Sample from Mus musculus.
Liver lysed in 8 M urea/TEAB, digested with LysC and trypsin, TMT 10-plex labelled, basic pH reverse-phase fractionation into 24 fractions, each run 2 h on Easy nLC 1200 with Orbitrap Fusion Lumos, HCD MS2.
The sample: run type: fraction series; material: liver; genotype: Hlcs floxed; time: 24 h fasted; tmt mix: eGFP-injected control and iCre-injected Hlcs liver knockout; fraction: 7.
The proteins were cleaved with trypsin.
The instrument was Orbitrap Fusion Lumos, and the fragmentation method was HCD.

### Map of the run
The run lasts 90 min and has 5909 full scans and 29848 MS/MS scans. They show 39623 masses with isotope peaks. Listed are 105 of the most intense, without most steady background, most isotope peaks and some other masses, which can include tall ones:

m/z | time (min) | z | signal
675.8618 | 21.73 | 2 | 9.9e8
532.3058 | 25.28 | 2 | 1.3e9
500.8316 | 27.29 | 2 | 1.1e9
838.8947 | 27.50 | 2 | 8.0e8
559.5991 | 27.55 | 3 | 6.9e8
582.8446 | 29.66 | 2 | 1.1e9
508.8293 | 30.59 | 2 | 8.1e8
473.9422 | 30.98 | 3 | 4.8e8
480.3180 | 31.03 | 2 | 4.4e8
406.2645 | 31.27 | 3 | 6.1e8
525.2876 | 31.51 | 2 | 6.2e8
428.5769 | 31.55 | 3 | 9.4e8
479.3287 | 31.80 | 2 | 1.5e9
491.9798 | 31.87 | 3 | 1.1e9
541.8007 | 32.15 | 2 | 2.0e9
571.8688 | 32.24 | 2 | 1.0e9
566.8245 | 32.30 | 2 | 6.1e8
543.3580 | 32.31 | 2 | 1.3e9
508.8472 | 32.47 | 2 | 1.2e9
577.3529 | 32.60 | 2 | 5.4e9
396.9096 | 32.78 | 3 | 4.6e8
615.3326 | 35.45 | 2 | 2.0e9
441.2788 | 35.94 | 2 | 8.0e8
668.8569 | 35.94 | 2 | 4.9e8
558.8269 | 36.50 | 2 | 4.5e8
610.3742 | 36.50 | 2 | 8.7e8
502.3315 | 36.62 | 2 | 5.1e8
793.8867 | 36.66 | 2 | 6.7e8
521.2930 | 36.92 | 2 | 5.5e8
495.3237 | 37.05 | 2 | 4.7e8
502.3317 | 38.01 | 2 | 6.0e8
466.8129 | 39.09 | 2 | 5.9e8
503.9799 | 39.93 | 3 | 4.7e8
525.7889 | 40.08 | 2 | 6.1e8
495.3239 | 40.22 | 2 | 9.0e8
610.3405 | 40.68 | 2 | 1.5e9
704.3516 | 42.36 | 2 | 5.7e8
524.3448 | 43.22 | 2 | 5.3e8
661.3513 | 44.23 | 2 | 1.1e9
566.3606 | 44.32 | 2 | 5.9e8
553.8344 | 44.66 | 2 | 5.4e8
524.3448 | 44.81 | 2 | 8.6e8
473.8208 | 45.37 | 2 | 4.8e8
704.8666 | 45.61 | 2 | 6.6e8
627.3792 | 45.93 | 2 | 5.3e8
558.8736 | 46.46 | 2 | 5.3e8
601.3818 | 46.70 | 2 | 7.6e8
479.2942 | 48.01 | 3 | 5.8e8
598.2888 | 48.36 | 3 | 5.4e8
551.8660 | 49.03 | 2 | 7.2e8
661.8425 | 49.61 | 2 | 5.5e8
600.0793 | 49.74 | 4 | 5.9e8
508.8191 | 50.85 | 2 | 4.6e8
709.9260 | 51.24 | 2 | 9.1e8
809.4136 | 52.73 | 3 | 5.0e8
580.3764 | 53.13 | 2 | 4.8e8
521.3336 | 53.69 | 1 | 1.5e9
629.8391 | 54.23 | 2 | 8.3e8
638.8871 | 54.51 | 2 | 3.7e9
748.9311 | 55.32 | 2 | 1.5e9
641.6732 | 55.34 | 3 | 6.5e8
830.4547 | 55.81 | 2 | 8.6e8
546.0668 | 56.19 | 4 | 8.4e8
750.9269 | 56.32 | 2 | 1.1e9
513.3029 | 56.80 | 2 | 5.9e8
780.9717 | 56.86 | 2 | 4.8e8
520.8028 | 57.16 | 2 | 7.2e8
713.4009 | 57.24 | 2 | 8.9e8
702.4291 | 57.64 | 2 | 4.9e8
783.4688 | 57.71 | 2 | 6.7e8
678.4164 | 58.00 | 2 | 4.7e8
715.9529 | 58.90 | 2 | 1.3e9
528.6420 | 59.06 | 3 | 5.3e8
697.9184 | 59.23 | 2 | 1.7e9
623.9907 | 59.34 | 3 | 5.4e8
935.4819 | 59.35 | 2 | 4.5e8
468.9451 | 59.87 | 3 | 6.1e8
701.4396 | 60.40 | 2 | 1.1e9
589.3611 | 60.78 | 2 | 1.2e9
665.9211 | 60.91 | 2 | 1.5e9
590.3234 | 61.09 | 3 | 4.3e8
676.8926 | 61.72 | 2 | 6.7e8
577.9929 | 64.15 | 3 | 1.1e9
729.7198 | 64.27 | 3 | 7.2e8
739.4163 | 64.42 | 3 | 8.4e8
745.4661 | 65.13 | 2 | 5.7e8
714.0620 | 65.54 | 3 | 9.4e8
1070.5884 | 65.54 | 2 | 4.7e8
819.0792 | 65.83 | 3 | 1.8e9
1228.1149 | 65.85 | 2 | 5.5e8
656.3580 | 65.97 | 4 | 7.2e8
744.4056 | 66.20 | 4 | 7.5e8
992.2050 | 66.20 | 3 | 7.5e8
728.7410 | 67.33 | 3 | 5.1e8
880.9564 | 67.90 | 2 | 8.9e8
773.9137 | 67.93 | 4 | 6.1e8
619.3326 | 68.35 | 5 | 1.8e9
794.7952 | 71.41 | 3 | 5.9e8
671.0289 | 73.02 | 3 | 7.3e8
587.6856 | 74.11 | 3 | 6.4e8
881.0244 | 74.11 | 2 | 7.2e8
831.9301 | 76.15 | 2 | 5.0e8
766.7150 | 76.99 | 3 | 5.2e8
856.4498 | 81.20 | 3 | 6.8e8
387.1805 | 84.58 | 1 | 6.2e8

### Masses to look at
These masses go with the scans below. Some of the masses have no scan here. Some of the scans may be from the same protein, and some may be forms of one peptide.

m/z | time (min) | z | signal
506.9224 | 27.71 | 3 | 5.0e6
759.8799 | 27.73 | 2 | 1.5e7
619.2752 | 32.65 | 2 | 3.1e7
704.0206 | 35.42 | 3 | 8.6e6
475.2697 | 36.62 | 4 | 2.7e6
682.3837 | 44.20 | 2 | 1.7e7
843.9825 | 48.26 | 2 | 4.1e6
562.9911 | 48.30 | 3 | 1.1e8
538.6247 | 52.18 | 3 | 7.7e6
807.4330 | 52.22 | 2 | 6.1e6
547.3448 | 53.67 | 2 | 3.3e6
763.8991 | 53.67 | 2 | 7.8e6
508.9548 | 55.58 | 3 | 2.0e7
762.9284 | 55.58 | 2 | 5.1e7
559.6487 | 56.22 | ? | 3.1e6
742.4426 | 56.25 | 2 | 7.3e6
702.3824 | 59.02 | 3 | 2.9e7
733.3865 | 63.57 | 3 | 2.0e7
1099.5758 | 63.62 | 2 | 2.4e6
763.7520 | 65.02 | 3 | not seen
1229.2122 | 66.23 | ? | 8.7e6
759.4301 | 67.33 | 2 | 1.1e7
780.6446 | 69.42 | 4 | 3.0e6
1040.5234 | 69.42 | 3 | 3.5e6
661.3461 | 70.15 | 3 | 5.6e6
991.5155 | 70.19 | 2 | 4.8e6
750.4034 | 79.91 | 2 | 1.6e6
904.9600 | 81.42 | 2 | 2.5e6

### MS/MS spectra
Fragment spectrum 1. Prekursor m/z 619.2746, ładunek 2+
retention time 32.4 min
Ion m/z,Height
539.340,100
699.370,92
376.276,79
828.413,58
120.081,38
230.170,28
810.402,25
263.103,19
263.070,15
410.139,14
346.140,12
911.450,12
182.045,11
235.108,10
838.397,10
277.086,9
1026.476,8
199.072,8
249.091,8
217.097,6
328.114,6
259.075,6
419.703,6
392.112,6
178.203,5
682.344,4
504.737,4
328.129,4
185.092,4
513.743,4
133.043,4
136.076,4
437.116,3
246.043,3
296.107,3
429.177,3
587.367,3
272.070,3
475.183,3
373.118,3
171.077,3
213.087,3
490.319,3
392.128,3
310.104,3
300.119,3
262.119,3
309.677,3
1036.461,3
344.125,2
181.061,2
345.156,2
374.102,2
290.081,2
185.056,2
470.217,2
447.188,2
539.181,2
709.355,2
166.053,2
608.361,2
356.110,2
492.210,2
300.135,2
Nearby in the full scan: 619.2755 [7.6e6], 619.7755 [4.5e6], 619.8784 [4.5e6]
Proposed peptide: FDM[+15.9949]EC[+57.0215]YK[+229.1629] - firm
From: Cytochrome P450 3A11 (Cyp3a11, Q64459)
Fragment assignments: [(120.081, "F immonium"), (133.043, "C(cam) immonium"), (136.076, "Y immonium"), (230.170, "whole tag"), (235.108, "a2+"), (249.091, "M[+15.9949]E-CO internal"), (259.075, "M[+15.9949]E-H2O internal"), (263.070, "DM[+15.9949] internal"), (263.103, "b2+"), (272.070, "EC[+57.0215]-H2O internal"), (277.086, "M[+15.9949]E internal"), (290.081, "EC[+57.0215] internal"), (346.140, "b3-CH4SO+"), (374.102, "DM[+15.9949]E-H2O internal"), (376.276, "y1+"), (392.112, "DM[+15.9949]E internal"), (392.128, "b3-H2O+"), (410.139, "b3+"), (437.116, "M[+15.9949]EC[+57.0215] internal"), (475.183, "b4-CH4SO+"), (539.181, "b4+"), (539.340, "y2+"), (682.344, "y3-NH3+"), (699.370, "y3+"), (810.402, "y4-H2O+"), (828.413, "y4+"), (911.450, "y5-CH4SO+"), (1026.476, "y6-CH4SO+")]

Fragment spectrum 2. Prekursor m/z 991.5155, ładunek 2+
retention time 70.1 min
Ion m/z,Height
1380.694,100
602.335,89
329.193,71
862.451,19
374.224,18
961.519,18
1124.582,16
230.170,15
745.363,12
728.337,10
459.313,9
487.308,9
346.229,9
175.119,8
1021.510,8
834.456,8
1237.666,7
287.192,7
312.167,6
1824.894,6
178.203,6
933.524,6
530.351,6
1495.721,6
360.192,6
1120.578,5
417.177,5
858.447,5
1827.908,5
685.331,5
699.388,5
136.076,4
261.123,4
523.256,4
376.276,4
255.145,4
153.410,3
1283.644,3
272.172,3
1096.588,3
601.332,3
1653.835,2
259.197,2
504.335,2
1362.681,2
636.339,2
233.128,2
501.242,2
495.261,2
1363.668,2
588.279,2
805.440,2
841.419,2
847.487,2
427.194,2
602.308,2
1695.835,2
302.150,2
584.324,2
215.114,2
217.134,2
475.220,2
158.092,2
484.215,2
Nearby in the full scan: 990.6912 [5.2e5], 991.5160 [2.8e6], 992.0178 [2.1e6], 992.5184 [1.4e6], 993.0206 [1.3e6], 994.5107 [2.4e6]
Proposed peptide: [+229.1629]-GSIDPYVYLPFGN[+0.9840]GPR - firm
From: Cytochrome P450 3A11 (Cyp3a11, Q64459) (or a close relative)
Fragment assignments: [(136.076, "Y immonium"), (158.092, "y1-NH3+"), (175.119, "y1+"), (230.170, "whole tag"), (233.128, "PY-CO internal"), (255.145, "y2-NH3+"), (259.197, "a1+"), (261.123, "PY internal"), (272.172, "y2+"), (287.192, "b1+"), (302.150, "PFG internal"), (312.167, "y3-NH3+"), (329.193, "y3+"), (346.229, "a2+"), (360.192, "PYV internal"), (374.224, "b2+"), (417.177, "PFGN[+0.9840] internal"), (427.194, "y4-NH3+"), (459.313, "a3+"), (475.220, "DPYV internal"), (484.215, "y5-NH3+"), (487.308, "b3+"), (501.242, "y5+"), (523.256, "PYVY internal"), (584.324, "b4-H2O+"), (602.335, "b4+"), (636.339, "PYVYL internal"), (699.388, "b5+"), (728.337, "y7-NH3+"), (745.363, "y7+"), (834.456, "a6+"), (841.419, "y8-NH3+"), (858.447, "y8+"), (862.451, "b6+"), (933.524, "a7+"), (961.519, "b7+"), (1021.510, "y9+"), (1096.588, "a8+"), (1120.578, "y10+"), (1124.582, "b8+"), (1237.666, "b9+"), (1283.644, "y11+"), (1363.668, "y12-NH3+"), (1380.694, "y12+"), (1495.721, "y13+"), (1653.835, "b13+"), (1695.835, "y15+")]

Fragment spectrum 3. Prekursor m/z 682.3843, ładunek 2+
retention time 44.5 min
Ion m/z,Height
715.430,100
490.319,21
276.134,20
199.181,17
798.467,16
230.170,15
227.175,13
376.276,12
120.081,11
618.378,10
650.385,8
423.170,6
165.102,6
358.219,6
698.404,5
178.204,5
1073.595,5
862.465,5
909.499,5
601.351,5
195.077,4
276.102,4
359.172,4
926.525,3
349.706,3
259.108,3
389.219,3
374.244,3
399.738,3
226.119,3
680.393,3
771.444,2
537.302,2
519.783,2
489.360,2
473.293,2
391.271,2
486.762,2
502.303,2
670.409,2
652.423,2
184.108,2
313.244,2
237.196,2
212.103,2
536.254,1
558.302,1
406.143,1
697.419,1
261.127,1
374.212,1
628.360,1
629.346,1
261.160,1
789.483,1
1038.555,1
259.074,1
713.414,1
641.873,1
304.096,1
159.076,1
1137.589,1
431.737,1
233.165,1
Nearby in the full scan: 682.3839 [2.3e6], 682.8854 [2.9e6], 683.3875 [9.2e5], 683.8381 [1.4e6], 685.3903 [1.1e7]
Proposed peptide: LIFQM[+15.9949]PQNK[+229.1629] - firm
From: Ras GTPase-activating-like protein IQGAP2 (Iqgap2, Q3UQ44) (or a close relative)
Fragment assignments: [(120.081, "F immonium"), (199.181, "a2+"), (226.119, "PQ internal"), (227.175, "b2+"), (230.170, "whole tag"), (233.165, "IF-CO internal"), (261.160, "IF internal"), (276.102, "QM[+15.9949] internal"), (276.134, "FQ internal"), (349.706, "y4-NH3++"), (358.219, "y4++"), (374.244, "b3+"), (376.276, "y1+"), (389.219, "IFQ internal"), (399.738, "y5-CH4SO++"), (423.170, "FQM[+15.9949] internal"), (431.737, "y5++"), (473.293, "y2-NH3+"), (490.319, "y2+"), (502.303, "b4+"), (536.254, "IFQM[+15.9949] internal"), (601.351, "y3-NH3+"), (618.378, "y3+"), (650.385, "prec-CH4SO++"), (697.419, "y4-H2O+"), (698.404, "y4-NH3+"), (715.430, "y4+"), (798.467, "y5-CH4SO+"), (862.465, "y5+"), (926.525, "y6-CH4SO+"), (1073.595, "y7-CH4SO+"), (1137.589, "y7+")]

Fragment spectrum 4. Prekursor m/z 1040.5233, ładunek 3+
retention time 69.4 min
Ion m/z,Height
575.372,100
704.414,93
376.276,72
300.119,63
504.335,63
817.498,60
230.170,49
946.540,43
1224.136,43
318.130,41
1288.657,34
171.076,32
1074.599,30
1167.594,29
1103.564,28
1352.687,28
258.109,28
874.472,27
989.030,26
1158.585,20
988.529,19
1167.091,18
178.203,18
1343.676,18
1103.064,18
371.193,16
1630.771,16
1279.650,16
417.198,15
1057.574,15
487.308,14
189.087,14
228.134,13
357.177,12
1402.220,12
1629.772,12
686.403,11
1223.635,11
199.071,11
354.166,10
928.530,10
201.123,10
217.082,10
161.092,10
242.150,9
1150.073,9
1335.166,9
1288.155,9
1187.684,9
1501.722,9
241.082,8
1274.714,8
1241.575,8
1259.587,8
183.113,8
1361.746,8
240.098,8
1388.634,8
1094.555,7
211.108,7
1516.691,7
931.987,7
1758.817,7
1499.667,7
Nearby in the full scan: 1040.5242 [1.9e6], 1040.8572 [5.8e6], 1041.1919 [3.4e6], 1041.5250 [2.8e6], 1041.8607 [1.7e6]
Proposed peptide: TSEVQELQNDLDRETSSLQELEAQK[+229.1629] - firm
From: Epidermal growth factor receptor substrate 15-like 1 (Eps15l1, Q60902)
Fragment assignments: [(161.092, "a2+"), (171.076, "b2-H2O+"), (183.113, "SL-H2O internal"), (189.087, "b2+"), (199.071, "SE-H2O internal"), (201.123, "SL internal"), (217.082, "SE internal"), (228.134, "VQ internal"), (230.170, "whole tag"), (240.098, "QE-H2O internal"), (242.150, "LQ internal"), (258.109, "QE internal"), (300.119, "b3-H2O+"), (318.130, "b3+"), (357.177, "EVQ internal"), (371.193, "QEL internal"), (376.276, "y1+"), (417.198, "b4+"), (487.308, "y2-NH3+"), (504.335, "y2+"), (575.372, "y3+"), (686.403, "y4-H2O+"), (704.414, "y4+"), (817.498, "y5+"), (874.472, "y13++"), (928.530, "y6-H2O+"), (931.987, "y14++"), (946.540, "y6+"), (988.529, "y15++"), (989.030, "y15++ isotope"), (1057.574, "y7-NH3+"), (1074.599, "y7+"), (1094.555, "y17-NH3++"), (1103.064, "y17++"), (1103.564, "y17++ isotope"), (1158.585, "y18-NH3++"), (1167.091, "y18++"), (1167.594, "y18++ isotope"), (1187.684, "y8+"), (1223.635, "y19++"), (1274.714, "y9+"), (1279.650, "y20-NH3++"), (1288.155, "y20++"), (1343.676, "y21-NH3++"), (1361.746, "y10+"), (1758.817, "b15+")]

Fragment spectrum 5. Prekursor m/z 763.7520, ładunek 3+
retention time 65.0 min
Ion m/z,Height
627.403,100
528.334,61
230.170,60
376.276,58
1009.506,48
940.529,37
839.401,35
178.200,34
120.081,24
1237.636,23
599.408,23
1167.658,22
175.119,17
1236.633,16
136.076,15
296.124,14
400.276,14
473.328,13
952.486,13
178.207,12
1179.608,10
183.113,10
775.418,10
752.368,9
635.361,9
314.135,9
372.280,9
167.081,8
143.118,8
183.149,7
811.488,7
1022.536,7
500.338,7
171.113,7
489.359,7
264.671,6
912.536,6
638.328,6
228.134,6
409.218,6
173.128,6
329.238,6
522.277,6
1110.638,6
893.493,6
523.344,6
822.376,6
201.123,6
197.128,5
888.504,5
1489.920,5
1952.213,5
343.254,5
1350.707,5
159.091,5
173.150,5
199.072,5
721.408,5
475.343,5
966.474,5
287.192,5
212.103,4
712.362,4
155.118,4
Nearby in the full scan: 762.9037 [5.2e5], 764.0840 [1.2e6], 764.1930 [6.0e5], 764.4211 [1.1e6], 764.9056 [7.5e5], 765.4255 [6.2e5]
Proposed peptide: [+229.1629]-GLQVPSELGGLGLSNTQYAR - firm
From: Very long-chain specific acyl-CoA dehydrogenase, mitochondrial (Acadvl, P50544)
Fragment assignments: [(136.076, "Y immonium"), (143.118, "LG-CO internal"), (171.113, "LG internal"), (173.128, "LS-CO internal"), (175.119, "y1+"), (183.113, "LS-H2O internal"), (197.128, "VP internal"), (201.123, "LS internal"), (228.134, "QV internal"), (230.170, "whole tag"), (287.192, "b1+"), (296.124, "PSE-H2O internal"), (314.135, "PSE internal"), (372.280, "a2+"), (400.276, "b2+"), (409.218, "y3+"), (500.338, "a3+"), (528.334, "b3+"), (599.408, "a4+"), (627.403, "b4+"), (638.328, "y5+"), (752.368, "y6+"), (811.488, "b6+"), (822.376, "y7-NH3+"), (839.401, "y7+"), (912.536, "a7+"), (940.529, "b7+"), (952.486, "y8+"), (1009.506, "y9+"), (1110.638, "b9+"), (1167.658, "b10+"), (1179.608, "y11+"), (1236.633, "y12+"), (1237.636, "y12+ isotope")]

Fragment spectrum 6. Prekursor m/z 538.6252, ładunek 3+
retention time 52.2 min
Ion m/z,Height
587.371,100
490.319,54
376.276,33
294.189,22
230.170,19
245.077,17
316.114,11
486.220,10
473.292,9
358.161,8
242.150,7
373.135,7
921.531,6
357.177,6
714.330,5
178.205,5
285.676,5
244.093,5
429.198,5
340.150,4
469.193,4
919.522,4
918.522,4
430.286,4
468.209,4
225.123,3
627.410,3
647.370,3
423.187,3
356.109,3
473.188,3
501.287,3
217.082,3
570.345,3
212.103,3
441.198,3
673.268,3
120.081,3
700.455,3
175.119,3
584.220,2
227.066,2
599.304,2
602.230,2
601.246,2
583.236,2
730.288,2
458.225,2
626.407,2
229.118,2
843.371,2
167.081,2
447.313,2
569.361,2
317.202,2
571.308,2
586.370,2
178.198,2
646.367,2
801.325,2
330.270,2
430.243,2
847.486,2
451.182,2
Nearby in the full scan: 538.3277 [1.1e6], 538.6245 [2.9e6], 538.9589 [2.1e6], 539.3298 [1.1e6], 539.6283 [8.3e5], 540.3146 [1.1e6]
Proposed peptide: LQDEIDEALPNK[+229.1629] - firm
From: Cytochrome P450 3A11 (Cyp3a11, Q64459)
Fragment assignments: [(212.103, "PN internal"), (217.082, "DE-CO internal"), (225.123, "b2-NH3+"), (227.066, "DE-H2O internal"), (229.118, "ID internal"), (230.170, "whole tag"), (242.150, "b2+"), (244.093, "QD internal"), (245.077, "DE internal"), (285.676, "y3-NH3++"), (294.189, "y3++"), (316.114, "DEA internal"), (340.150, "b3-NH3+"), (357.177, "b3+"), (358.161, "DEI internal"), (373.135, "QDE internal"), (376.276, "y1+"), (429.198, "IDEA internal"), (458.225, "a4+"), (468.209, "b4-H2O+"), (469.193, "b4-NH3+"), (473.188, "DEID internal"), (473.292, "y2-NH3+"), (486.220, "b4+"), (490.319, "y2+"), (569.361, "y3-H2O+"), (570.345, "y3-NH3+"), (571.308, "a5+"), (587.371, "y3+"), (599.304, "b5+"), (700.455, "y4+"), (714.330, "b6+"), (843.371, "b7+")]

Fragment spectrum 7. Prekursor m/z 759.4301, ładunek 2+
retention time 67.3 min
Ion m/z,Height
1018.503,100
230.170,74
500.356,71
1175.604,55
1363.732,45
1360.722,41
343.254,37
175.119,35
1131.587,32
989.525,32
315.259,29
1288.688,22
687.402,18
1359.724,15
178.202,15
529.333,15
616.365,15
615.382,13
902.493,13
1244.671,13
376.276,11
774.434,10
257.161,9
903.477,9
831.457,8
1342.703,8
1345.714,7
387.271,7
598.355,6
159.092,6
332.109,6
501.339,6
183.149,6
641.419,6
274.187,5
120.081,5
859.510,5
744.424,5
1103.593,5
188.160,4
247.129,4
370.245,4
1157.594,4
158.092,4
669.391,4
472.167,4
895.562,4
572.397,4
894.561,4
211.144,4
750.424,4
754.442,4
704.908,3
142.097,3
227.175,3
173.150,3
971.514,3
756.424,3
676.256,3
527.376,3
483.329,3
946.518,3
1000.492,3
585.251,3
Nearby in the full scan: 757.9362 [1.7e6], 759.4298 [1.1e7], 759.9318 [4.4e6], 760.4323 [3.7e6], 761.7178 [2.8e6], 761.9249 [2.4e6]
Proposed peptide: [+229.1629]-LWSASEDLLVR - firm
From: Ras GTPase-activating-like protein IQGAP2 (Iqgap2, Q3UQ44)
Fragment assignments: [(158.092, "y1-NH3+"), (159.092, "W immonium"), (175.119, "y1+"), (227.175, "LL internal"), (230.170, "whole tag"), (257.161, "y2-NH3+"), (274.187, "y2+"), (315.259, "a1+"), (332.109, "SED internal"), (343.254, "b1+"), (370.245, "y3-NH3+"), (387.271, "y3+"), (483.329, "y4-NH3+"), (500.356, "y4+"), (501.339, "a2+"), (529.333, "b2+"), (598.355, "b3-H2O+"), (615.382, "y5+"), (616.365, "b3+"), (669.391, "b4-H2O+"), (687.402, "b4+"), (744.424, "y6+"), (750.424, "prec-H2O++"), (756.424, "b5-H2O+"), (774.434, "b5+"), (831.457, "y7+"), (902.493, "y8+"), (903.477, "b6+"), (971.514, "y9-H2O+"), (989.525, "y9+"), (1000.492, "b7-H2O+"), (1018.503, "b7+"), (1103.593, "a8+"), (1131.587, "b8+"), (1157.594, "y10-H2O+"), (1175.604, "y10+"), (1244.671, "b9+")]

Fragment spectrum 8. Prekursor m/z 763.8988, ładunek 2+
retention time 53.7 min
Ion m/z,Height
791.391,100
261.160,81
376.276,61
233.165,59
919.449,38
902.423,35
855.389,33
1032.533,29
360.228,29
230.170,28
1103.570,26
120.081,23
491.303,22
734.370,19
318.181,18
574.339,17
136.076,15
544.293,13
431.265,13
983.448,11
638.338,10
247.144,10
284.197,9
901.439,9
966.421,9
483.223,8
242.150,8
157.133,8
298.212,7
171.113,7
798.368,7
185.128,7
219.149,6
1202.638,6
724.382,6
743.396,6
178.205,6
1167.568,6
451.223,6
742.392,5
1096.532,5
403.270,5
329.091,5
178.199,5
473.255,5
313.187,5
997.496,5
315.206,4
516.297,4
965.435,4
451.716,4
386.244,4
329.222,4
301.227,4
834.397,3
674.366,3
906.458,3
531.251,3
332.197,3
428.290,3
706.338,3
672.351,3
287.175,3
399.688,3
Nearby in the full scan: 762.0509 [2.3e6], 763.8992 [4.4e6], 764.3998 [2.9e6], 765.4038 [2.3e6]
Proposed peptide: LFVALQGC[+57.0215]M[+15.9949]DK[+229.1629] - firm
From: Very long-chain specific acyl-CoA dehydrogenase, mitochondrial (Acadvl, P50544)
Fragment assignments: [(120.081, "F immonium"), (157.133, "AL-CO internal"), (171.113, "VA internal"), (185.128, "AL internal"), (219.149, "FV-CO internal"), (230.170, "whole tag"), (233.165, "a2+"), (242.150, "LQ internal"), (247.144, "FV internal"), (261.160, "b2+"), (284.197, "VAL internal"), (313.187, "ALQ internal"), (318.181, "FVA internal"), (360.228, "b3+"), (376.276, "y1+"), (403.270, "a4+"), (431.265, "b4+"), (483.223, "y6-H2O++"), (491.303, "y2+"), (574.339, "y3-CH4SO+"), (638.338, "y3+"), (734.370, "y4-CH4SO+"), (791.391, "y5-CH4SO+"), (798.368, "y4+"), (855.389, "y5+"), (919.449, "y6-CH4SO+"), (965.435, "y6-H2O+"), (966.421, "y6-NH3+"), (983.448, "y6+"), (1032.533, "y7-CH4SO+"), (1096.532, "y7+"), (1103.570, "y8-CH4SO+"), (1167.568, "y8+"), (1202.638, "y9-CH4SO+")]

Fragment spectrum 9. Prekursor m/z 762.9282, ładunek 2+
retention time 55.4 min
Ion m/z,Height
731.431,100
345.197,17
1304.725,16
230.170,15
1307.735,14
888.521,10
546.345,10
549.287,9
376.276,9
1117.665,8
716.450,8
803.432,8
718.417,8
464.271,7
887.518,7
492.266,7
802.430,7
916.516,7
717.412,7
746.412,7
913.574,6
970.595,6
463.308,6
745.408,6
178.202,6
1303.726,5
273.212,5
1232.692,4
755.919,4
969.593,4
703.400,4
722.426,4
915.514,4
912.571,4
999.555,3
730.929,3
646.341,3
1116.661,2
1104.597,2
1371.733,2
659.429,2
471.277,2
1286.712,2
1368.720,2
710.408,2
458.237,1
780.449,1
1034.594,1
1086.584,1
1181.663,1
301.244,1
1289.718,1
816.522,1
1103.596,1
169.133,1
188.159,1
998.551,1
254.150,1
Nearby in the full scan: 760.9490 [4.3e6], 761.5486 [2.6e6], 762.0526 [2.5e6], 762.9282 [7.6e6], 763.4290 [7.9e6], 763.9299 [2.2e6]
Proposed peptide: [+229.1629]-DFGPVGIM[+15.9949]SK[+229.1629] - firm
From: Cytochrome P450 3A11 (Cyp3a11, Q64459)
Fragment assignments: [(230.170, "whole tag"), (345.197, "b1+"), (376.276, "y1+"), (463.308, "y2+"), (464.271, "a2+"), (492.266, "b2+"), (546.345, "y3-CH4SO+"), (549.287, "b3+"), (646.341, "b4+"), (659.429, "y4-CH4SO+"), (716.450, "y5-CH4SO+"), (717.412, "a5+"), (730.929, "prec-CH4SO++"), (745.408, "b5+"), (780.449, "y5+"), (802.430, "b6+"), (887.518, "a7+"), (912.571, "y7-CH4SO+"), (915.514, "b7+"), (969.593, "y8-CH4SO+"), (998.551, "b8-CH4SO+"), (1116.661, "y9-CH4SO+")]

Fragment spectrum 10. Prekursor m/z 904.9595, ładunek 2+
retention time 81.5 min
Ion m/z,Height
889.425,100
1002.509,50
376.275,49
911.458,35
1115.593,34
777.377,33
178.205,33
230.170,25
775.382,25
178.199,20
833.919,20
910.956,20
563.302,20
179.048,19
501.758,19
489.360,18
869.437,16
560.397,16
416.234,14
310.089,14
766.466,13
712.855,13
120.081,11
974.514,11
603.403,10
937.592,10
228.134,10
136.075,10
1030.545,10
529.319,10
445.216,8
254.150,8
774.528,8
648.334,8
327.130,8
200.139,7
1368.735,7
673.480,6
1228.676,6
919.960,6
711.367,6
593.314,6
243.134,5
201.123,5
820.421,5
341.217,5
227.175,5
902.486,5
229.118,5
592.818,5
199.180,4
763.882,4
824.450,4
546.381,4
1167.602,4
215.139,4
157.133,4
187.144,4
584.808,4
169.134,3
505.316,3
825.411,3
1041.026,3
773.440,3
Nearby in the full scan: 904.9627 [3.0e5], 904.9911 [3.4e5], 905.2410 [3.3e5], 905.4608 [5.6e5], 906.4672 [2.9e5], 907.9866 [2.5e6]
Proposed peptide: [+229.1629]-ADFPDNILIASIMC[+57.0215] - firm
From: Dihydropyrimidine dehydrogenase [NADP(+)] (Dpyd, Q8CHR6)
Fragment assignments: [(120.081, "F immonium"), (179.048, "y1+"), (230.170, "whole tag"), (310.089, "y2+"), (327.130, "PDN internal"), (341.217, "NIL internal"), (416.234, "b2+"), (563.302, "b3+"), (775.382, "b5+"), (889.425, "b6+"), (902.486, "y8-H2O+"), (974.514, "a7+"), (1002.509, "b7+"), (1115.593, "b8+"), (1228.676, "b9+"), (1368.735, "b11-H2O+")]

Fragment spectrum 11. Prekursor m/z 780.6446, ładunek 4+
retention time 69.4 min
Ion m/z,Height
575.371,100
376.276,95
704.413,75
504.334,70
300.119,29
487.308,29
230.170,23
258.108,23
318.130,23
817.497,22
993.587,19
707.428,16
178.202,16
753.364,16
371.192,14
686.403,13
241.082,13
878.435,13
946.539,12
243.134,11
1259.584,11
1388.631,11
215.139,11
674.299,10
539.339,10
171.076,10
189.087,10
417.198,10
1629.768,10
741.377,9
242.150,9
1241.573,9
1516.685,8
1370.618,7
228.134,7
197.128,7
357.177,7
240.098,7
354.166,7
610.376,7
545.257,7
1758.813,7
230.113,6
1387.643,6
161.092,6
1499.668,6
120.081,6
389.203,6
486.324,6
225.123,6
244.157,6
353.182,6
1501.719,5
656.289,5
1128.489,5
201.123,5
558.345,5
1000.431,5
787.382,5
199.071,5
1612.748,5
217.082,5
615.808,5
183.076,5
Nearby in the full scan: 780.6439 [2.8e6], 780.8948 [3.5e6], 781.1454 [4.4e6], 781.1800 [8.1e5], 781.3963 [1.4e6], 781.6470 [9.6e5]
Same neutral mass as scan 4, in a different charge state and at about the same time. Recurring here: that scan's b4+, b15+, y1+, y2+, y3+, y4+, y5+ and y6+.
Proposed peptide: TSEVQELQNDLDRETSSLQELEAQK[+229.1629] - firm
From: Epidermal growth factor receptor substrate 15-like 1 (Eps15l1, Q60902)
Fragment assignments: [(161.092, "a2+"), (171.076, "b2-H2O+"), (189.087, "b2+"), (199.071, "SE-H2O internal"), (201.123, "SL internal"), (215.139, "EL-CO internal"), (217.082, "SE internal"), (225.123, "EL-H2O internal"), (228.134, "VQ internal"), (230.113, "QE-CO internal"), (230.170, "whole tag"), (240.098, "QE-H2O internal"), (242.150, "LQ internal"), (243.134, "EL internal"), (244.157, "y2-NH3++"), (258.108, "QE internal"), (300.119, "b3-H2O+"), (318.130, "b3+"), (353.182, "QEL-H2O internal"), (357.177, "EVQ internal"), (371.192, "QEL internal"), (376.276, "y1+"), (389.203, "a4+"), (417.198, "b4+"), (486.324, "y2-H2O+"), (487.308, "y2-NH3+"), (504.334, "y2+"), (545.257, "b5+"), (558.345, "y3-NH3+"), (575.371, "y3+"), (656.289, "b6-H2O+"), (674.299, "b6+"), (686.403, "y4-H2O+"), (704.413, "y4+"), (787.382, "b7+"), (817.497, "y5+"), (946.539, "y6+"), (1758.813, "b15+")]

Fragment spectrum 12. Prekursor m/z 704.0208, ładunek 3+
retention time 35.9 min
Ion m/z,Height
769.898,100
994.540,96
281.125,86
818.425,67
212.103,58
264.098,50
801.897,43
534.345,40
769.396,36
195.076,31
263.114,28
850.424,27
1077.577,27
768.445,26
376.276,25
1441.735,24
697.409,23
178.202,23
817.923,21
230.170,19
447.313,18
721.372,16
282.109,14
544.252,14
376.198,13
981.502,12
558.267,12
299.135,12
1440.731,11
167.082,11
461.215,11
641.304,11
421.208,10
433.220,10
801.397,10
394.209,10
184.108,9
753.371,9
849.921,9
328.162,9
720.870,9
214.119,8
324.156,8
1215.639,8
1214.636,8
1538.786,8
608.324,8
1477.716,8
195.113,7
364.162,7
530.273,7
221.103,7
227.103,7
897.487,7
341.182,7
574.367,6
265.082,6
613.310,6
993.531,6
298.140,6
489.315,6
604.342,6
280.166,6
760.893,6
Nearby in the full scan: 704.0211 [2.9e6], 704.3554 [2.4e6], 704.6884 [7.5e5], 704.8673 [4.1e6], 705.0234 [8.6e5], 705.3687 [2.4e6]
Proposed peptide: NPSLPPPEHM[+15.9949]PEAYSAK[+229.1629] - good
From: Dihydropyrimidine dehydrogenase [NADP(+)] (Dpyd, Q8CHR6)
Fragment assignments: [(184.108, "a2+"), (195.076, "b2-NH3+"), (212.103, "b2+"), (230.170, "whole tag"), (281.125, "b3-H2O+"), (282.109, "b3-NH3+"), (298.140, "PEA internal"), (299.135, "b3+"), (324.156, "PPE internal"), (364.162, "PEH internal"), (376.276, "y1+"), (394.209, "b4-H2O+"), (421.208, "PPPE internal"), (447.313, "y2+"), (461.215, "PPEH internal"), (534.345, "y3+"), (558.267, "PPPEH internal"), (697.409, "y4+"), (768.445, "y5+"), (769.396, "y12-CH4SO++"), (801.397, "y12++"), (817.923, "y13-CH4SO++"), (849.921, "y13++"), (897.487, "y6+"), (994.540, "y7+"), (1077.577, "y8-CH4SO+"), (1214.636, "y9-CH4SO+"), (1215.639, "y9-CH4SO+ isotope"), (1440.731, "y11-CH4SO+")]

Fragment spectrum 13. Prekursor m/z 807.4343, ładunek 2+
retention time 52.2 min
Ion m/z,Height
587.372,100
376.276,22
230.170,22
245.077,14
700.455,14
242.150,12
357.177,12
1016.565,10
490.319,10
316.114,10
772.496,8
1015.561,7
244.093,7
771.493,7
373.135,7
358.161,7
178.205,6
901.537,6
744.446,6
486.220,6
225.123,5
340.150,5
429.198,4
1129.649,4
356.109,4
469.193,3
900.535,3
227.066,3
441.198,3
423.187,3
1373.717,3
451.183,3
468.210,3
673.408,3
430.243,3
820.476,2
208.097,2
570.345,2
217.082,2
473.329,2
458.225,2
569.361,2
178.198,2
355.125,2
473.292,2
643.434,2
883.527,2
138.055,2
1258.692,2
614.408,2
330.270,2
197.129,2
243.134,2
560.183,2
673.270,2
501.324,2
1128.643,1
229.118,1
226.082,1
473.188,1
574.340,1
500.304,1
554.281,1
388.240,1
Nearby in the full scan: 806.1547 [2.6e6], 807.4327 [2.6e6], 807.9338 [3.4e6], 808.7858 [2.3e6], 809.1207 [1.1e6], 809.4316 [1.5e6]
Same neutral mass as scan 6, in a different charge state and at about the same time. The peaks in common include that scan's b2+, b3+, b4+, y1+, y2+, y3+ and y4+.
Proposed peptide: LQDEIDEALPNK[+229.1629] - firm
From: Cytochrome P450 3A11 (Cyp3a11, Q64459)
Fragment assignments: [(217.082, "DE-CO internal"), (225.123, "b2-NH3+"), (227.066, "DE-H2O internal"), (229.118, "ID internal"), (230.170, "whole tag"), (242.150, "b2+"), (243.134, "EI internal"), (244.093, "QD internal"), (245.077, "DE internal"), (316.114, "DEA internal"), (340.150, "b3-NH3+"), (355.125, "QDE-H2O internal"), (357.177, "b3+"), (358.161, "DEI internal"), (373.135, "QDE internal"), (376.276, "y1+"), (429.198, "IDEA internal"), (458.225, "a4+"), (468.210, "b4-H2O+"), (469.193, "b4-NH3+"), (473.188, "DEID internal"), (473.292, "y2-NH3+"), (486.220, "b4+"), (490.319, "y2+"), (569.361, "y3-H2O+"), (570.345, "y3-NH3+"), (587.372, "y3+"), (700.455, "y4+"), (771.493, "y5+"), (900.535, "y6+"), (1015.561, "y7+"), (1128.643, "y8+")]

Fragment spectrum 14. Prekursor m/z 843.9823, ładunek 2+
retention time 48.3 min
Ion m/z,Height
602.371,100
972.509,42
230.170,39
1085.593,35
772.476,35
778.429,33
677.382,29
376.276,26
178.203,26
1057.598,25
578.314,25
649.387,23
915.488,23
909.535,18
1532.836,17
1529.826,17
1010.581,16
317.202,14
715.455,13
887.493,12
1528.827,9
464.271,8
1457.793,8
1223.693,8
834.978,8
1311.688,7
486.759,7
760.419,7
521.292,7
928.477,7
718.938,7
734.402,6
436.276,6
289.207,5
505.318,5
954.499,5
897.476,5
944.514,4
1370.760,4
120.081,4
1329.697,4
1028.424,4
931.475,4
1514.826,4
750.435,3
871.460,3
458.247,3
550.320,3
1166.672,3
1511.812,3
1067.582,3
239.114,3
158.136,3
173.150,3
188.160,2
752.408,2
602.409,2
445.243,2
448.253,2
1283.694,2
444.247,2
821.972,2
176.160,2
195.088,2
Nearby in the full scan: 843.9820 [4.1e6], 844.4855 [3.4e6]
Proposed peptide: [+229.1629]-SFGGVTHGLPEK[+229.1629] - firm
From: Very long-chain specific acyl-CoA dehydrogenase, mitochondrial (Acadvl, P50544)
Fragment assignments: [(120.081, "F immonium"), (195.088, "HG internal"), (230.170, "whole tag"), (239.114, "TH internal"), (289.207, "a1+"), (317.202, "b1+"), (376.276, "y1+"), (436.276, "a2+"), (458.247, "b7++"), (464.271, "b2+"), (486.759, "b8++"), (505.318, "y2+"), (521.292, "b3+"), (550.320, "a4+"), (578.314, "b4+"), (602.371, "y3+"), (649.387, "a5+"), (677.382, "b5+"), (715.455, "y4+"), (750.435, "a6+"), (760.419, "b6-H2O+"), (772.476, "y5+"), (778.429, "b6+"), (834.978, "prec-H2O++"), (887.493, "a7+"), (897.476, "b7-H2O+"), (909.535, "y6+"), (915.488, "b7+"), (944.514, "a8+"), (954.499, "b8-H2O+"), (972.509, "b8+"), (1010.581, "y7+"), (1057.598, "a9+"), (1067.582, "b9-H2O+"), (1085.593, "b9+"), (1166.672, "y9+"), (1223.693, "y10+"), (1283.694, "a11+"), (1311.688, "b11+"), (1370.760, "y11+")]

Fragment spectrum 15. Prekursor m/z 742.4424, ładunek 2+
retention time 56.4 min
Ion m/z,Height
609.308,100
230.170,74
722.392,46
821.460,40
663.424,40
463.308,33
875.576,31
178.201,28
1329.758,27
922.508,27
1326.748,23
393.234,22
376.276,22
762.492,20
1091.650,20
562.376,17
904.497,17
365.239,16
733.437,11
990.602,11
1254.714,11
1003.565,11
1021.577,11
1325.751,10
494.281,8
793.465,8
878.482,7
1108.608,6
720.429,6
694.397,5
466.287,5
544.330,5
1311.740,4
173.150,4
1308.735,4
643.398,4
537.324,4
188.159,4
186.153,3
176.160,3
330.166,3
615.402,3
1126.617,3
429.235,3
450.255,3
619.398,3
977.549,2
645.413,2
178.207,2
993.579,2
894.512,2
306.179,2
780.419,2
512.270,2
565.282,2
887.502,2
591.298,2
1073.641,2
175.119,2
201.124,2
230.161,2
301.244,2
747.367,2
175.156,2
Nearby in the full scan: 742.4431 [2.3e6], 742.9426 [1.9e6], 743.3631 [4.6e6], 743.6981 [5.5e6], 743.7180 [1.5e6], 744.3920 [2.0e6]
Proposed peptide: [+229.1629]-YTDLVTVSK[+229.1629] - firm
From: Ras GTPase-activating-like protein IQGAP2 (Iqgap2, Q3UQ44)
Fragment assignments: [(201.124, "VT internal"), (230.170, "whole tag"), (330.166, "TDL internal"), (365.239, "a1+"), (376.276, "y1+"), (393.234, "b1+"), (429.235, "TDLV internal"), (463.308, "y2+"), (466.287, "a2+"), (494.281, "b2+"), (537.324, "y8-H2O++"), (562.376, "y3+"), (591.298, "b3-H2O+"), (609.308, "b3+"), (645.413, "y4-H2O+"), (663.424, "y4+"), (694.397, "a4+"), (722.392, "b4+"), (733.437, "prec-H2O++"), (762.492, "y5+"), (793.465, "a5+"), (821.460, "b5+"), (875.576, "y6+"), (894.512, "a6+"), (904.497, "b6-H2O+"), (922.508, "b6+"), (990.602, "y7+"), (993.579, "a7+"), (1003.565, "b7-H2O+"), (1021.577, "b7+"), (1073.641, "y8-H2O+"), (1091.650, "y8+"), (1108.608, "b8+")]

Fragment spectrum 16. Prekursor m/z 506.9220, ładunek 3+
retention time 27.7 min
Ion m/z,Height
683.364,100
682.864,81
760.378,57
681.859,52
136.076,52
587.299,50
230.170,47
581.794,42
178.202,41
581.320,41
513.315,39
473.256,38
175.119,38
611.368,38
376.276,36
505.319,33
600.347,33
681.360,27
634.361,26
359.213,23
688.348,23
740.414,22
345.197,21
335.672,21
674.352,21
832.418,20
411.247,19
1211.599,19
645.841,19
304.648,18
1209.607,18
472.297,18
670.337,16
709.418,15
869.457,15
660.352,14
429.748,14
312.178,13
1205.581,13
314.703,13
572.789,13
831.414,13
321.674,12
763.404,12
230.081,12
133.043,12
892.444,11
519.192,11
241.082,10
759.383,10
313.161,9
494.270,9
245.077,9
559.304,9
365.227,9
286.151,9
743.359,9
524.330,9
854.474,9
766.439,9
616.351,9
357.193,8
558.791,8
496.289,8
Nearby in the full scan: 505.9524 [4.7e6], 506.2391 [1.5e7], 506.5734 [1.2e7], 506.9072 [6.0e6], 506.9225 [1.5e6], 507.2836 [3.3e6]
Proposed peptide: [+229.1629]-DQNTAC[+57.0215]SPLQR - firm
From: Dihydropyrimidine dehydrogenase [NADP(+)] (Dpyd, Q8CHR6)
Fragment assignments: [(133.043, "C(cam) immonium"), (175.119, "y1+"), (230.170, "whole tag"), (286.151, "y2-NH3+"), (345.197, "b1+"), (473.256, "b2+"), (496.289, "y4-NH3+"), (513.315, "y4+"), (559.304, "a3+"), (587.299, "b3+"), (600.347, "y5+"), (660.352, "a4+"), (670.337, "b4-H2O+"), (688.348, "b4+"), (759.383, "b5+"), (760.378, "y6+"), (831.414, "y7+")]

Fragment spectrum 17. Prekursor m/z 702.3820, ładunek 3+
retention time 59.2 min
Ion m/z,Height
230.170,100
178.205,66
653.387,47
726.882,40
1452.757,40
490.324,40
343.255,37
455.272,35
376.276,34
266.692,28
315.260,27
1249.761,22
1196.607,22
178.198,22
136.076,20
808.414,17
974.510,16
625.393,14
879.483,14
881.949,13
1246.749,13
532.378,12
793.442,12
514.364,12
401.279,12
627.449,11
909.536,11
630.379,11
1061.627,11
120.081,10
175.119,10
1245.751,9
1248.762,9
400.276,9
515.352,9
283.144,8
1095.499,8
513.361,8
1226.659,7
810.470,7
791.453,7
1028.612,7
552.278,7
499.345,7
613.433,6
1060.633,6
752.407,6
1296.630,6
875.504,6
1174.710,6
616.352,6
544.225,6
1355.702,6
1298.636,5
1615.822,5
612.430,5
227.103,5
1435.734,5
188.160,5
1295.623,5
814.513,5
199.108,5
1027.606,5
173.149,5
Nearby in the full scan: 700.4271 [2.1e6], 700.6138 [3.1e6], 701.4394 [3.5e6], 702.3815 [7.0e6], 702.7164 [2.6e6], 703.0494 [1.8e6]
Proposed peptide: [+229.1629]-IFYPETTDVYDRK[+229.1629] - firm
From: Ras GTPase-activating-like protein IQGAP2 (Iqgap2, Q3UQ44)
Fragment assignments: [(120.081, "F immonium"), (136.076, "Y immonium"), (199.108, "PE-CO internal"), (227.103, "PE internal"), (230.170, "whole tag"), (266.692, "y2++"), (315.260, "a1+"), (343.255, "b1+"), (376.276, "y1+"), (455.272, "y5++"), (490.324, "b2+"), (514.364, "y2-H2O+"), (515.352, "y2-NH3+"), (532.378, "y2+"), (544.225, "PETTD internal"), (625.393, "a3+"), (630.379, "y3-NH3+"), (653.387, "b3+"), (726.882, "y10++"), (793.442, "y4-NH3+"), (808.414, "y11++"), (810.470, "y4+"), (879.483, "b5+"), (881.949, "y12++"), (909.536, "y5+"), (1196.607, "b8+"), (1226.659, "y8+"), (1355.702, "y9+"), (1435.734, "y10-NH3+"), (1452.757, "y10+"), (1615.822, "y11+")]

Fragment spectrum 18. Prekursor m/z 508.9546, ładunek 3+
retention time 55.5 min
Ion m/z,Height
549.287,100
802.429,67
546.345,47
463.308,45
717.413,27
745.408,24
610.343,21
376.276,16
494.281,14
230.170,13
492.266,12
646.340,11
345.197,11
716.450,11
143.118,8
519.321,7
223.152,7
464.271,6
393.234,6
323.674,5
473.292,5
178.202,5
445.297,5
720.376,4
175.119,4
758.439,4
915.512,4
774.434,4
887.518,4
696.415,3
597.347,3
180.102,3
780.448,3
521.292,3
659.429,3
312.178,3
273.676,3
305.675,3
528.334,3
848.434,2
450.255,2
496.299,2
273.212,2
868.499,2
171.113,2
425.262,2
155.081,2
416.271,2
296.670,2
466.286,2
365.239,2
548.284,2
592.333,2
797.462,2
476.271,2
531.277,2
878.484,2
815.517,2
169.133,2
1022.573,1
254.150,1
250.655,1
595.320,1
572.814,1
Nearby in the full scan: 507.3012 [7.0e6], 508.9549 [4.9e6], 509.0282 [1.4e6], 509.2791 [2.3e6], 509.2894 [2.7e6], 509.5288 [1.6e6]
The same neutral mass as scan 9, at another charge and at about the same time. Shared peaks include scan 9's b3+, b4+, b5+, b6+, b7+, y1+, y2+ and y5+.
Proposed peptide: [+229.1629]-DFGPVGIM[+15.9949]SK[+229.1629] - firm
From: Cytochrome P450 3A11 (Cyp3a11, Q64459)
Fragment assignments: [(143.118, "GI-CO internal"), (155.081, "GP internal"), (171.113, "GI internal"), (223.152, "y2-H2O++"), (230.170, "whole tag"), (254.150, "GPV internal"), (273.676, "y3-CH4SO++"), (296.670, "y3-H2O++"), (305.675, "y3++"), (345.197, "b1+"), (376.276, "y1+"), (445.297, "y2-H2O+"), (463.308, "y2+"), (464.271, "a2+"), (492.266, "b2+"), (521.292, "a3+"), (531.277, "b3-H2O+"), (546.345, "y3-CH4SO+"), (549.287, "b3+"), (592.333, "y3-H2O+"), (610.343, "y3+"), (646.340, "b4+"), (659.429, "y4-CH4SO+"), (716.450, "y5-CH4SO+"), (717.413, "a5+"), (745.408, "b5+"), (774.434, "a6+"), (780.448, "y5+"), (802.429, "b6+"), (815.517, "y6-CH4SO+"), (887.518, "a7+"), (915.512, "b7+")]

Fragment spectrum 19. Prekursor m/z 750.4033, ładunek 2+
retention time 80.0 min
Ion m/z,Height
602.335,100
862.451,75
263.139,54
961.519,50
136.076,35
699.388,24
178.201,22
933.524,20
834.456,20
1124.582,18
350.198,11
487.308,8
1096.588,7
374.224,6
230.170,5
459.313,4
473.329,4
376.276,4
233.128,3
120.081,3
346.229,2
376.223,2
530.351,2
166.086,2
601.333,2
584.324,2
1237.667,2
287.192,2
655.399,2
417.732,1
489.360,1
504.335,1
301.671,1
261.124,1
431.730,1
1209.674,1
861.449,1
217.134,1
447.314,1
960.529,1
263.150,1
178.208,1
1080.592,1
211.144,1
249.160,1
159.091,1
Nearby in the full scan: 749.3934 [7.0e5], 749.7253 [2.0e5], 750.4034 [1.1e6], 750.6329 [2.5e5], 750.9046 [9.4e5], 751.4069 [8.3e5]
Relative to scan 2, this peptide measures about 482.22 Da lighter. The peaks in common include that scan's b2+, b3+, b4+, b5+, b6+, b7+, b8+ and b9+. Moved by the same mass: scan 2's y7+ to 263.139 (y2+ here), y8+ to 376.223 (y3+ here).
Proposed peptide: [+229.1629]-GSIDPYVYLPF - firm
From: Cytochrome P450 3A11 (Cyp3a11, Q64459) (or a close relative)
Fragment assignments: [(120.081, "F immonium"), (136.076, "Y immonium"), (166.086, "y1+"), (211.144, "LP internal"), (230.170, "whole tag"), (233.128, "PY-CO internal"), (261.124, "PY internal"), (263.139, "y2+"), (287.192, "b1+"), (346.229, "a2+"), (374.224, "b2+"), (376.223, "y3+"), (459.313, "a3+"), (487.308, "b3+"), (584.324, "b4-H2O+"), (602.335, "b4+"), (699.388, "b5+"), (834.456, "a6+"), (862.451, "b6+"), (933.524, "a7+"), (961.519, "b7+"), (1096.588, "a8+"), (1124.582, "b8+"), (1209.674, "a9+"), (1237.667, "b9+")]

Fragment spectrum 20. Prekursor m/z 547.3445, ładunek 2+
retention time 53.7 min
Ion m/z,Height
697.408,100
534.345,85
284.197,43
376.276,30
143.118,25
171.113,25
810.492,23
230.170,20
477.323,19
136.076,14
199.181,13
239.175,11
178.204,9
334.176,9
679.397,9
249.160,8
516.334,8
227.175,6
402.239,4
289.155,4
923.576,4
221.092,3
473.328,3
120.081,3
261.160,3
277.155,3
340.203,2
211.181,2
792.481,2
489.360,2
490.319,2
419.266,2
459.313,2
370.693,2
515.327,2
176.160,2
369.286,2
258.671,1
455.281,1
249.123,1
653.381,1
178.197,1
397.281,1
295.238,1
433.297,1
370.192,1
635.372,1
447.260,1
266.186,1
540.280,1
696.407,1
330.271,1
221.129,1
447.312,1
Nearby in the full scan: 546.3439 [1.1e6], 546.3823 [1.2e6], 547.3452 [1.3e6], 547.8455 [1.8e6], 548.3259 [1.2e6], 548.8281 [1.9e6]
Proposed peptide: GILLYGTK[+229.1629] - firm
From: Very long-chain specific acyl-CoA dehydrogenase, mitochondrial (Acadvl, P50544)
Fragment assignments: [(136.076, "Y immonium"), (143.118, "a2+"), (171.113, "b2+"), (199.181, "IL-CO internal"), (221.092, "YG internal"), (227.175, "IL internal"), (230.170, "whole tag"), (249.160, "LY-CO internal"), (266.186, "b3-H2O+"), (277.155, "LY internal"), (284.197, "b3+"), (334.176, "LYG internal"), (340.203, "y4-H2O++"), (369.286, "a4+"), (376.276, "y1+"), (397.281, "b4+"), (447.260, "LLYG internal"), (459.313, "y2-H2O+"), (477.323, "y2+"), (516.334, "y3-H2O+"), (534.345, "y3+"), (679.397, "y4-H2O+"), (697.408, "y4+"), (792.481, "y5-H2O+"), (810.492, "y5+"), (923.576, "y6+")]

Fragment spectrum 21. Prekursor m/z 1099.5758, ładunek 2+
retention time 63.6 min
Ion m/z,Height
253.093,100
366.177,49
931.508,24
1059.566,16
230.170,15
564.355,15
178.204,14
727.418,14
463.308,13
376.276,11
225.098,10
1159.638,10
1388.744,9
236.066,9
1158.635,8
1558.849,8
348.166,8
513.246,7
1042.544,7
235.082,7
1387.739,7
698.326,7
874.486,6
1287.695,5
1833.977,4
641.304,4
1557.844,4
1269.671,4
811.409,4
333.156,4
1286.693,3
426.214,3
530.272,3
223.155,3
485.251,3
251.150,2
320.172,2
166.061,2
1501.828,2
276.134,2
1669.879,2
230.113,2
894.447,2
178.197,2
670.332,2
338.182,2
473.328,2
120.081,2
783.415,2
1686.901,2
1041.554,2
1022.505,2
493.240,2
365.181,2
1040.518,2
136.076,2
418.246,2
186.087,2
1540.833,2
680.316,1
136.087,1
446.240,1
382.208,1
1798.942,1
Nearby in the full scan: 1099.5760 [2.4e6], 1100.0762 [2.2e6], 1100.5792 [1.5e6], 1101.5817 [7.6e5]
Proposed peptide: DHIFQGLTQVQGFYTSK[+229.1629] - firm
From: Dihydropyrimidine dehydrogenase [NADP(+)] (Dpyd, Q8CHR6)
Fragment assignments: [(120.081, "F immonium"), (136.076, "Y immonium"), (186.087, "QG internal"), (223.155, "HI-CO internal"), (225.098, "a2+"), (230.113, "TQ internal"), (230.170, "whole tag"), (235.082, "b2-H2O+"), (251.150, "HI internal"), (253.093, "b2+"), (276.134, "FQ internal"), (333.156, "FQG internal"), (338.182, "a3+"), (348.166, "b3-H2O+"), (366.177, "b3+"), (376.276, "y1+"), (446.240, "IFQG internal"), (463.308, "y2+"), (485.251, "a4+"), (513.246, "b4+"), (564.355, "y3+"), (641.304, "b5+"), (670.332, "a6+"), (680.316, "b6-H2O+"), (698.326, "b6+"), (727.418, "y4+"), (783.415, "a7+"), (811.409, "b7+"), (874.486, "y5+"), (894.447, "b8-H2O+"), (931.508, "y6+"), (1022.505, "b9-H2O+"), (1040.518, "b9+"), (1041.554, "y7-H2O+"), (1042.544, "y7-NH3+"), (1059.566, "y7+"), (1158.635, "y8+"), (1159.638, "y8+ isotope"), (1269.671, "y9-NH3+"), (1286.693, "y9+"), (1287.695, "y9+ isotope"), (1387.739, "y10+"), (1388.744, "y10+ isotope"), (1540.833, "y12-NH3+"), (1557.844, "y12+")]

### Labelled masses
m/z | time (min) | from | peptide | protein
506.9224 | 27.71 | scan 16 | [+229.1629]-DQNTAC[+57.0215]SPLQR | Dpyd
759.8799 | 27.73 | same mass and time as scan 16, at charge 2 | [+229.1629]-DQNTAC[+57.0215]SPLQR | Dpyd
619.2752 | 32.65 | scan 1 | FDM[+15.9949]EC[+57.0215]YK[+229.1629] | Cyp3a11
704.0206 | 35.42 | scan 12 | NPSLPPPEHM[+15.9949]PEAYSAK[+229.1629] | Dpyd
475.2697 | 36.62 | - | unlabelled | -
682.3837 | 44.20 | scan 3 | LIFQM[+15.9949]PQNK[+229.1629] | Iqgap2 (or a close relative)
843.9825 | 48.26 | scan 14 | [+229.1629]-SFGGVTHGLPEK[+229.1629] | Acadvl
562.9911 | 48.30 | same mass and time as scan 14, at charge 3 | [+229.1629]-SFGGVTHGLPEK[+229.1629] | Acadvl
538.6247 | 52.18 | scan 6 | LQDEIDEALPNK[+229.1629] | Cyp3a11
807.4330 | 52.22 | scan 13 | LQDEIDEALPNK[+229.1629] | Cyp3a11
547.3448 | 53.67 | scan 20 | GILLYGTK[+229.1629] | Acadvl
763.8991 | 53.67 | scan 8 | LFVALQGC[+57.0215]M[+15.9949]DK[+229.1629] | Acadvl
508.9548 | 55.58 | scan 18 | [+229.1629]-DFGPVGIM[+15.9949]SK[+229.1629] | Cyp3a11
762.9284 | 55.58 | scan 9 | [+229.1629]-DFGPVGIM[+15.9949]SK[+229.1629] | Cyp3a11
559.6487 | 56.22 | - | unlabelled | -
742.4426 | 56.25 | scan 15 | [+229.1629]-YTDLVTVSK[+229.1629] | Iqgap2
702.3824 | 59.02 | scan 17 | [+229.1629]-IFYPETTDVYDRK[+229.1629] | Iqgap2
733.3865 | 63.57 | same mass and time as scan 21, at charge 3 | DHIFQGLTQVQGFYTSK[+229.1629] | Dpyd
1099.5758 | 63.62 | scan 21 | DHIFQGLTQVQGFYTSK[+229.1629] | Dpyd
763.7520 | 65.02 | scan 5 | [+229.1629]-GLQVPSELGGLGLSNTQYAR | Acadvl
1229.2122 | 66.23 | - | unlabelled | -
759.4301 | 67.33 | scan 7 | [+229.1629]-LWSASEDLLVR | Iqgap2
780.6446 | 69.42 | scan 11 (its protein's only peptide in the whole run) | TSEVQELQNDLDRETSSLQELEAQK[+229.1629] | Eps15l1 (rests on one peptide)
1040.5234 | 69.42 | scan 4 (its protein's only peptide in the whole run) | TSEVQELQNDLDRETSSLQELEAQK[+229.1629] | Eps15l1 (rests on one peptide)
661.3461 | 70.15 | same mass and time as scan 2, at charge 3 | [+229.1629]-GSIDPYVYLPFGN[+0.9840]GPR | Cyp3a11 (or a close relative)
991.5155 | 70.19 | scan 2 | [+229.1629]-GSIDPYVYLPFGN[+0.9840]GPR | Cyp3a11 (or a close relative)
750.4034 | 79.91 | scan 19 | [+229.1629]-GSIDPYVYLPF | Cyp3a11 (or a close relative)
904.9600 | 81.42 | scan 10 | [+229.1629]-ADFPDNILIASIMC[+57.0215] | Dpyd

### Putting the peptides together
- Scans 1, 2, 6, 9, 13, 18 and 19: 5 peptides of Cytochrome P450 3A11 (Cyp3a11, Q64459). These scans cover residues 60-66, 107-116, 332-343 and 426-441 of its 504 residues. 2 of the peptides could also come from a close relative.
- Scans 3, 7, 15 and 17: 4 peptides of Ras GTPase-activating-like protein IQGAP2 (Iqgap2, Q3UQ44). These scans cover residues 128-140, 656-666, 902-910 and 1197-1205 of its 1575 residues. 1 of the peptides could also come from a close relative.
- Scans 5, 8, 14 and 20: 4 peptides of Very long-chain specific acyl-CoA dehydrogenase, mitochondrial (Acadvl, P50544). These scans cover residues 144-163, 189-196, 288-299 and 471-481 of its 656 residues.
- Scans 10, 12, 16 and 21: 4 peptides of Dihydropyrimidine dehydrogenase [NADP(+)] (Dpyd, Q8CHR6). These scans cover residues 173-189, 291-307, 630-643 and 899-909 of its 1025 residues.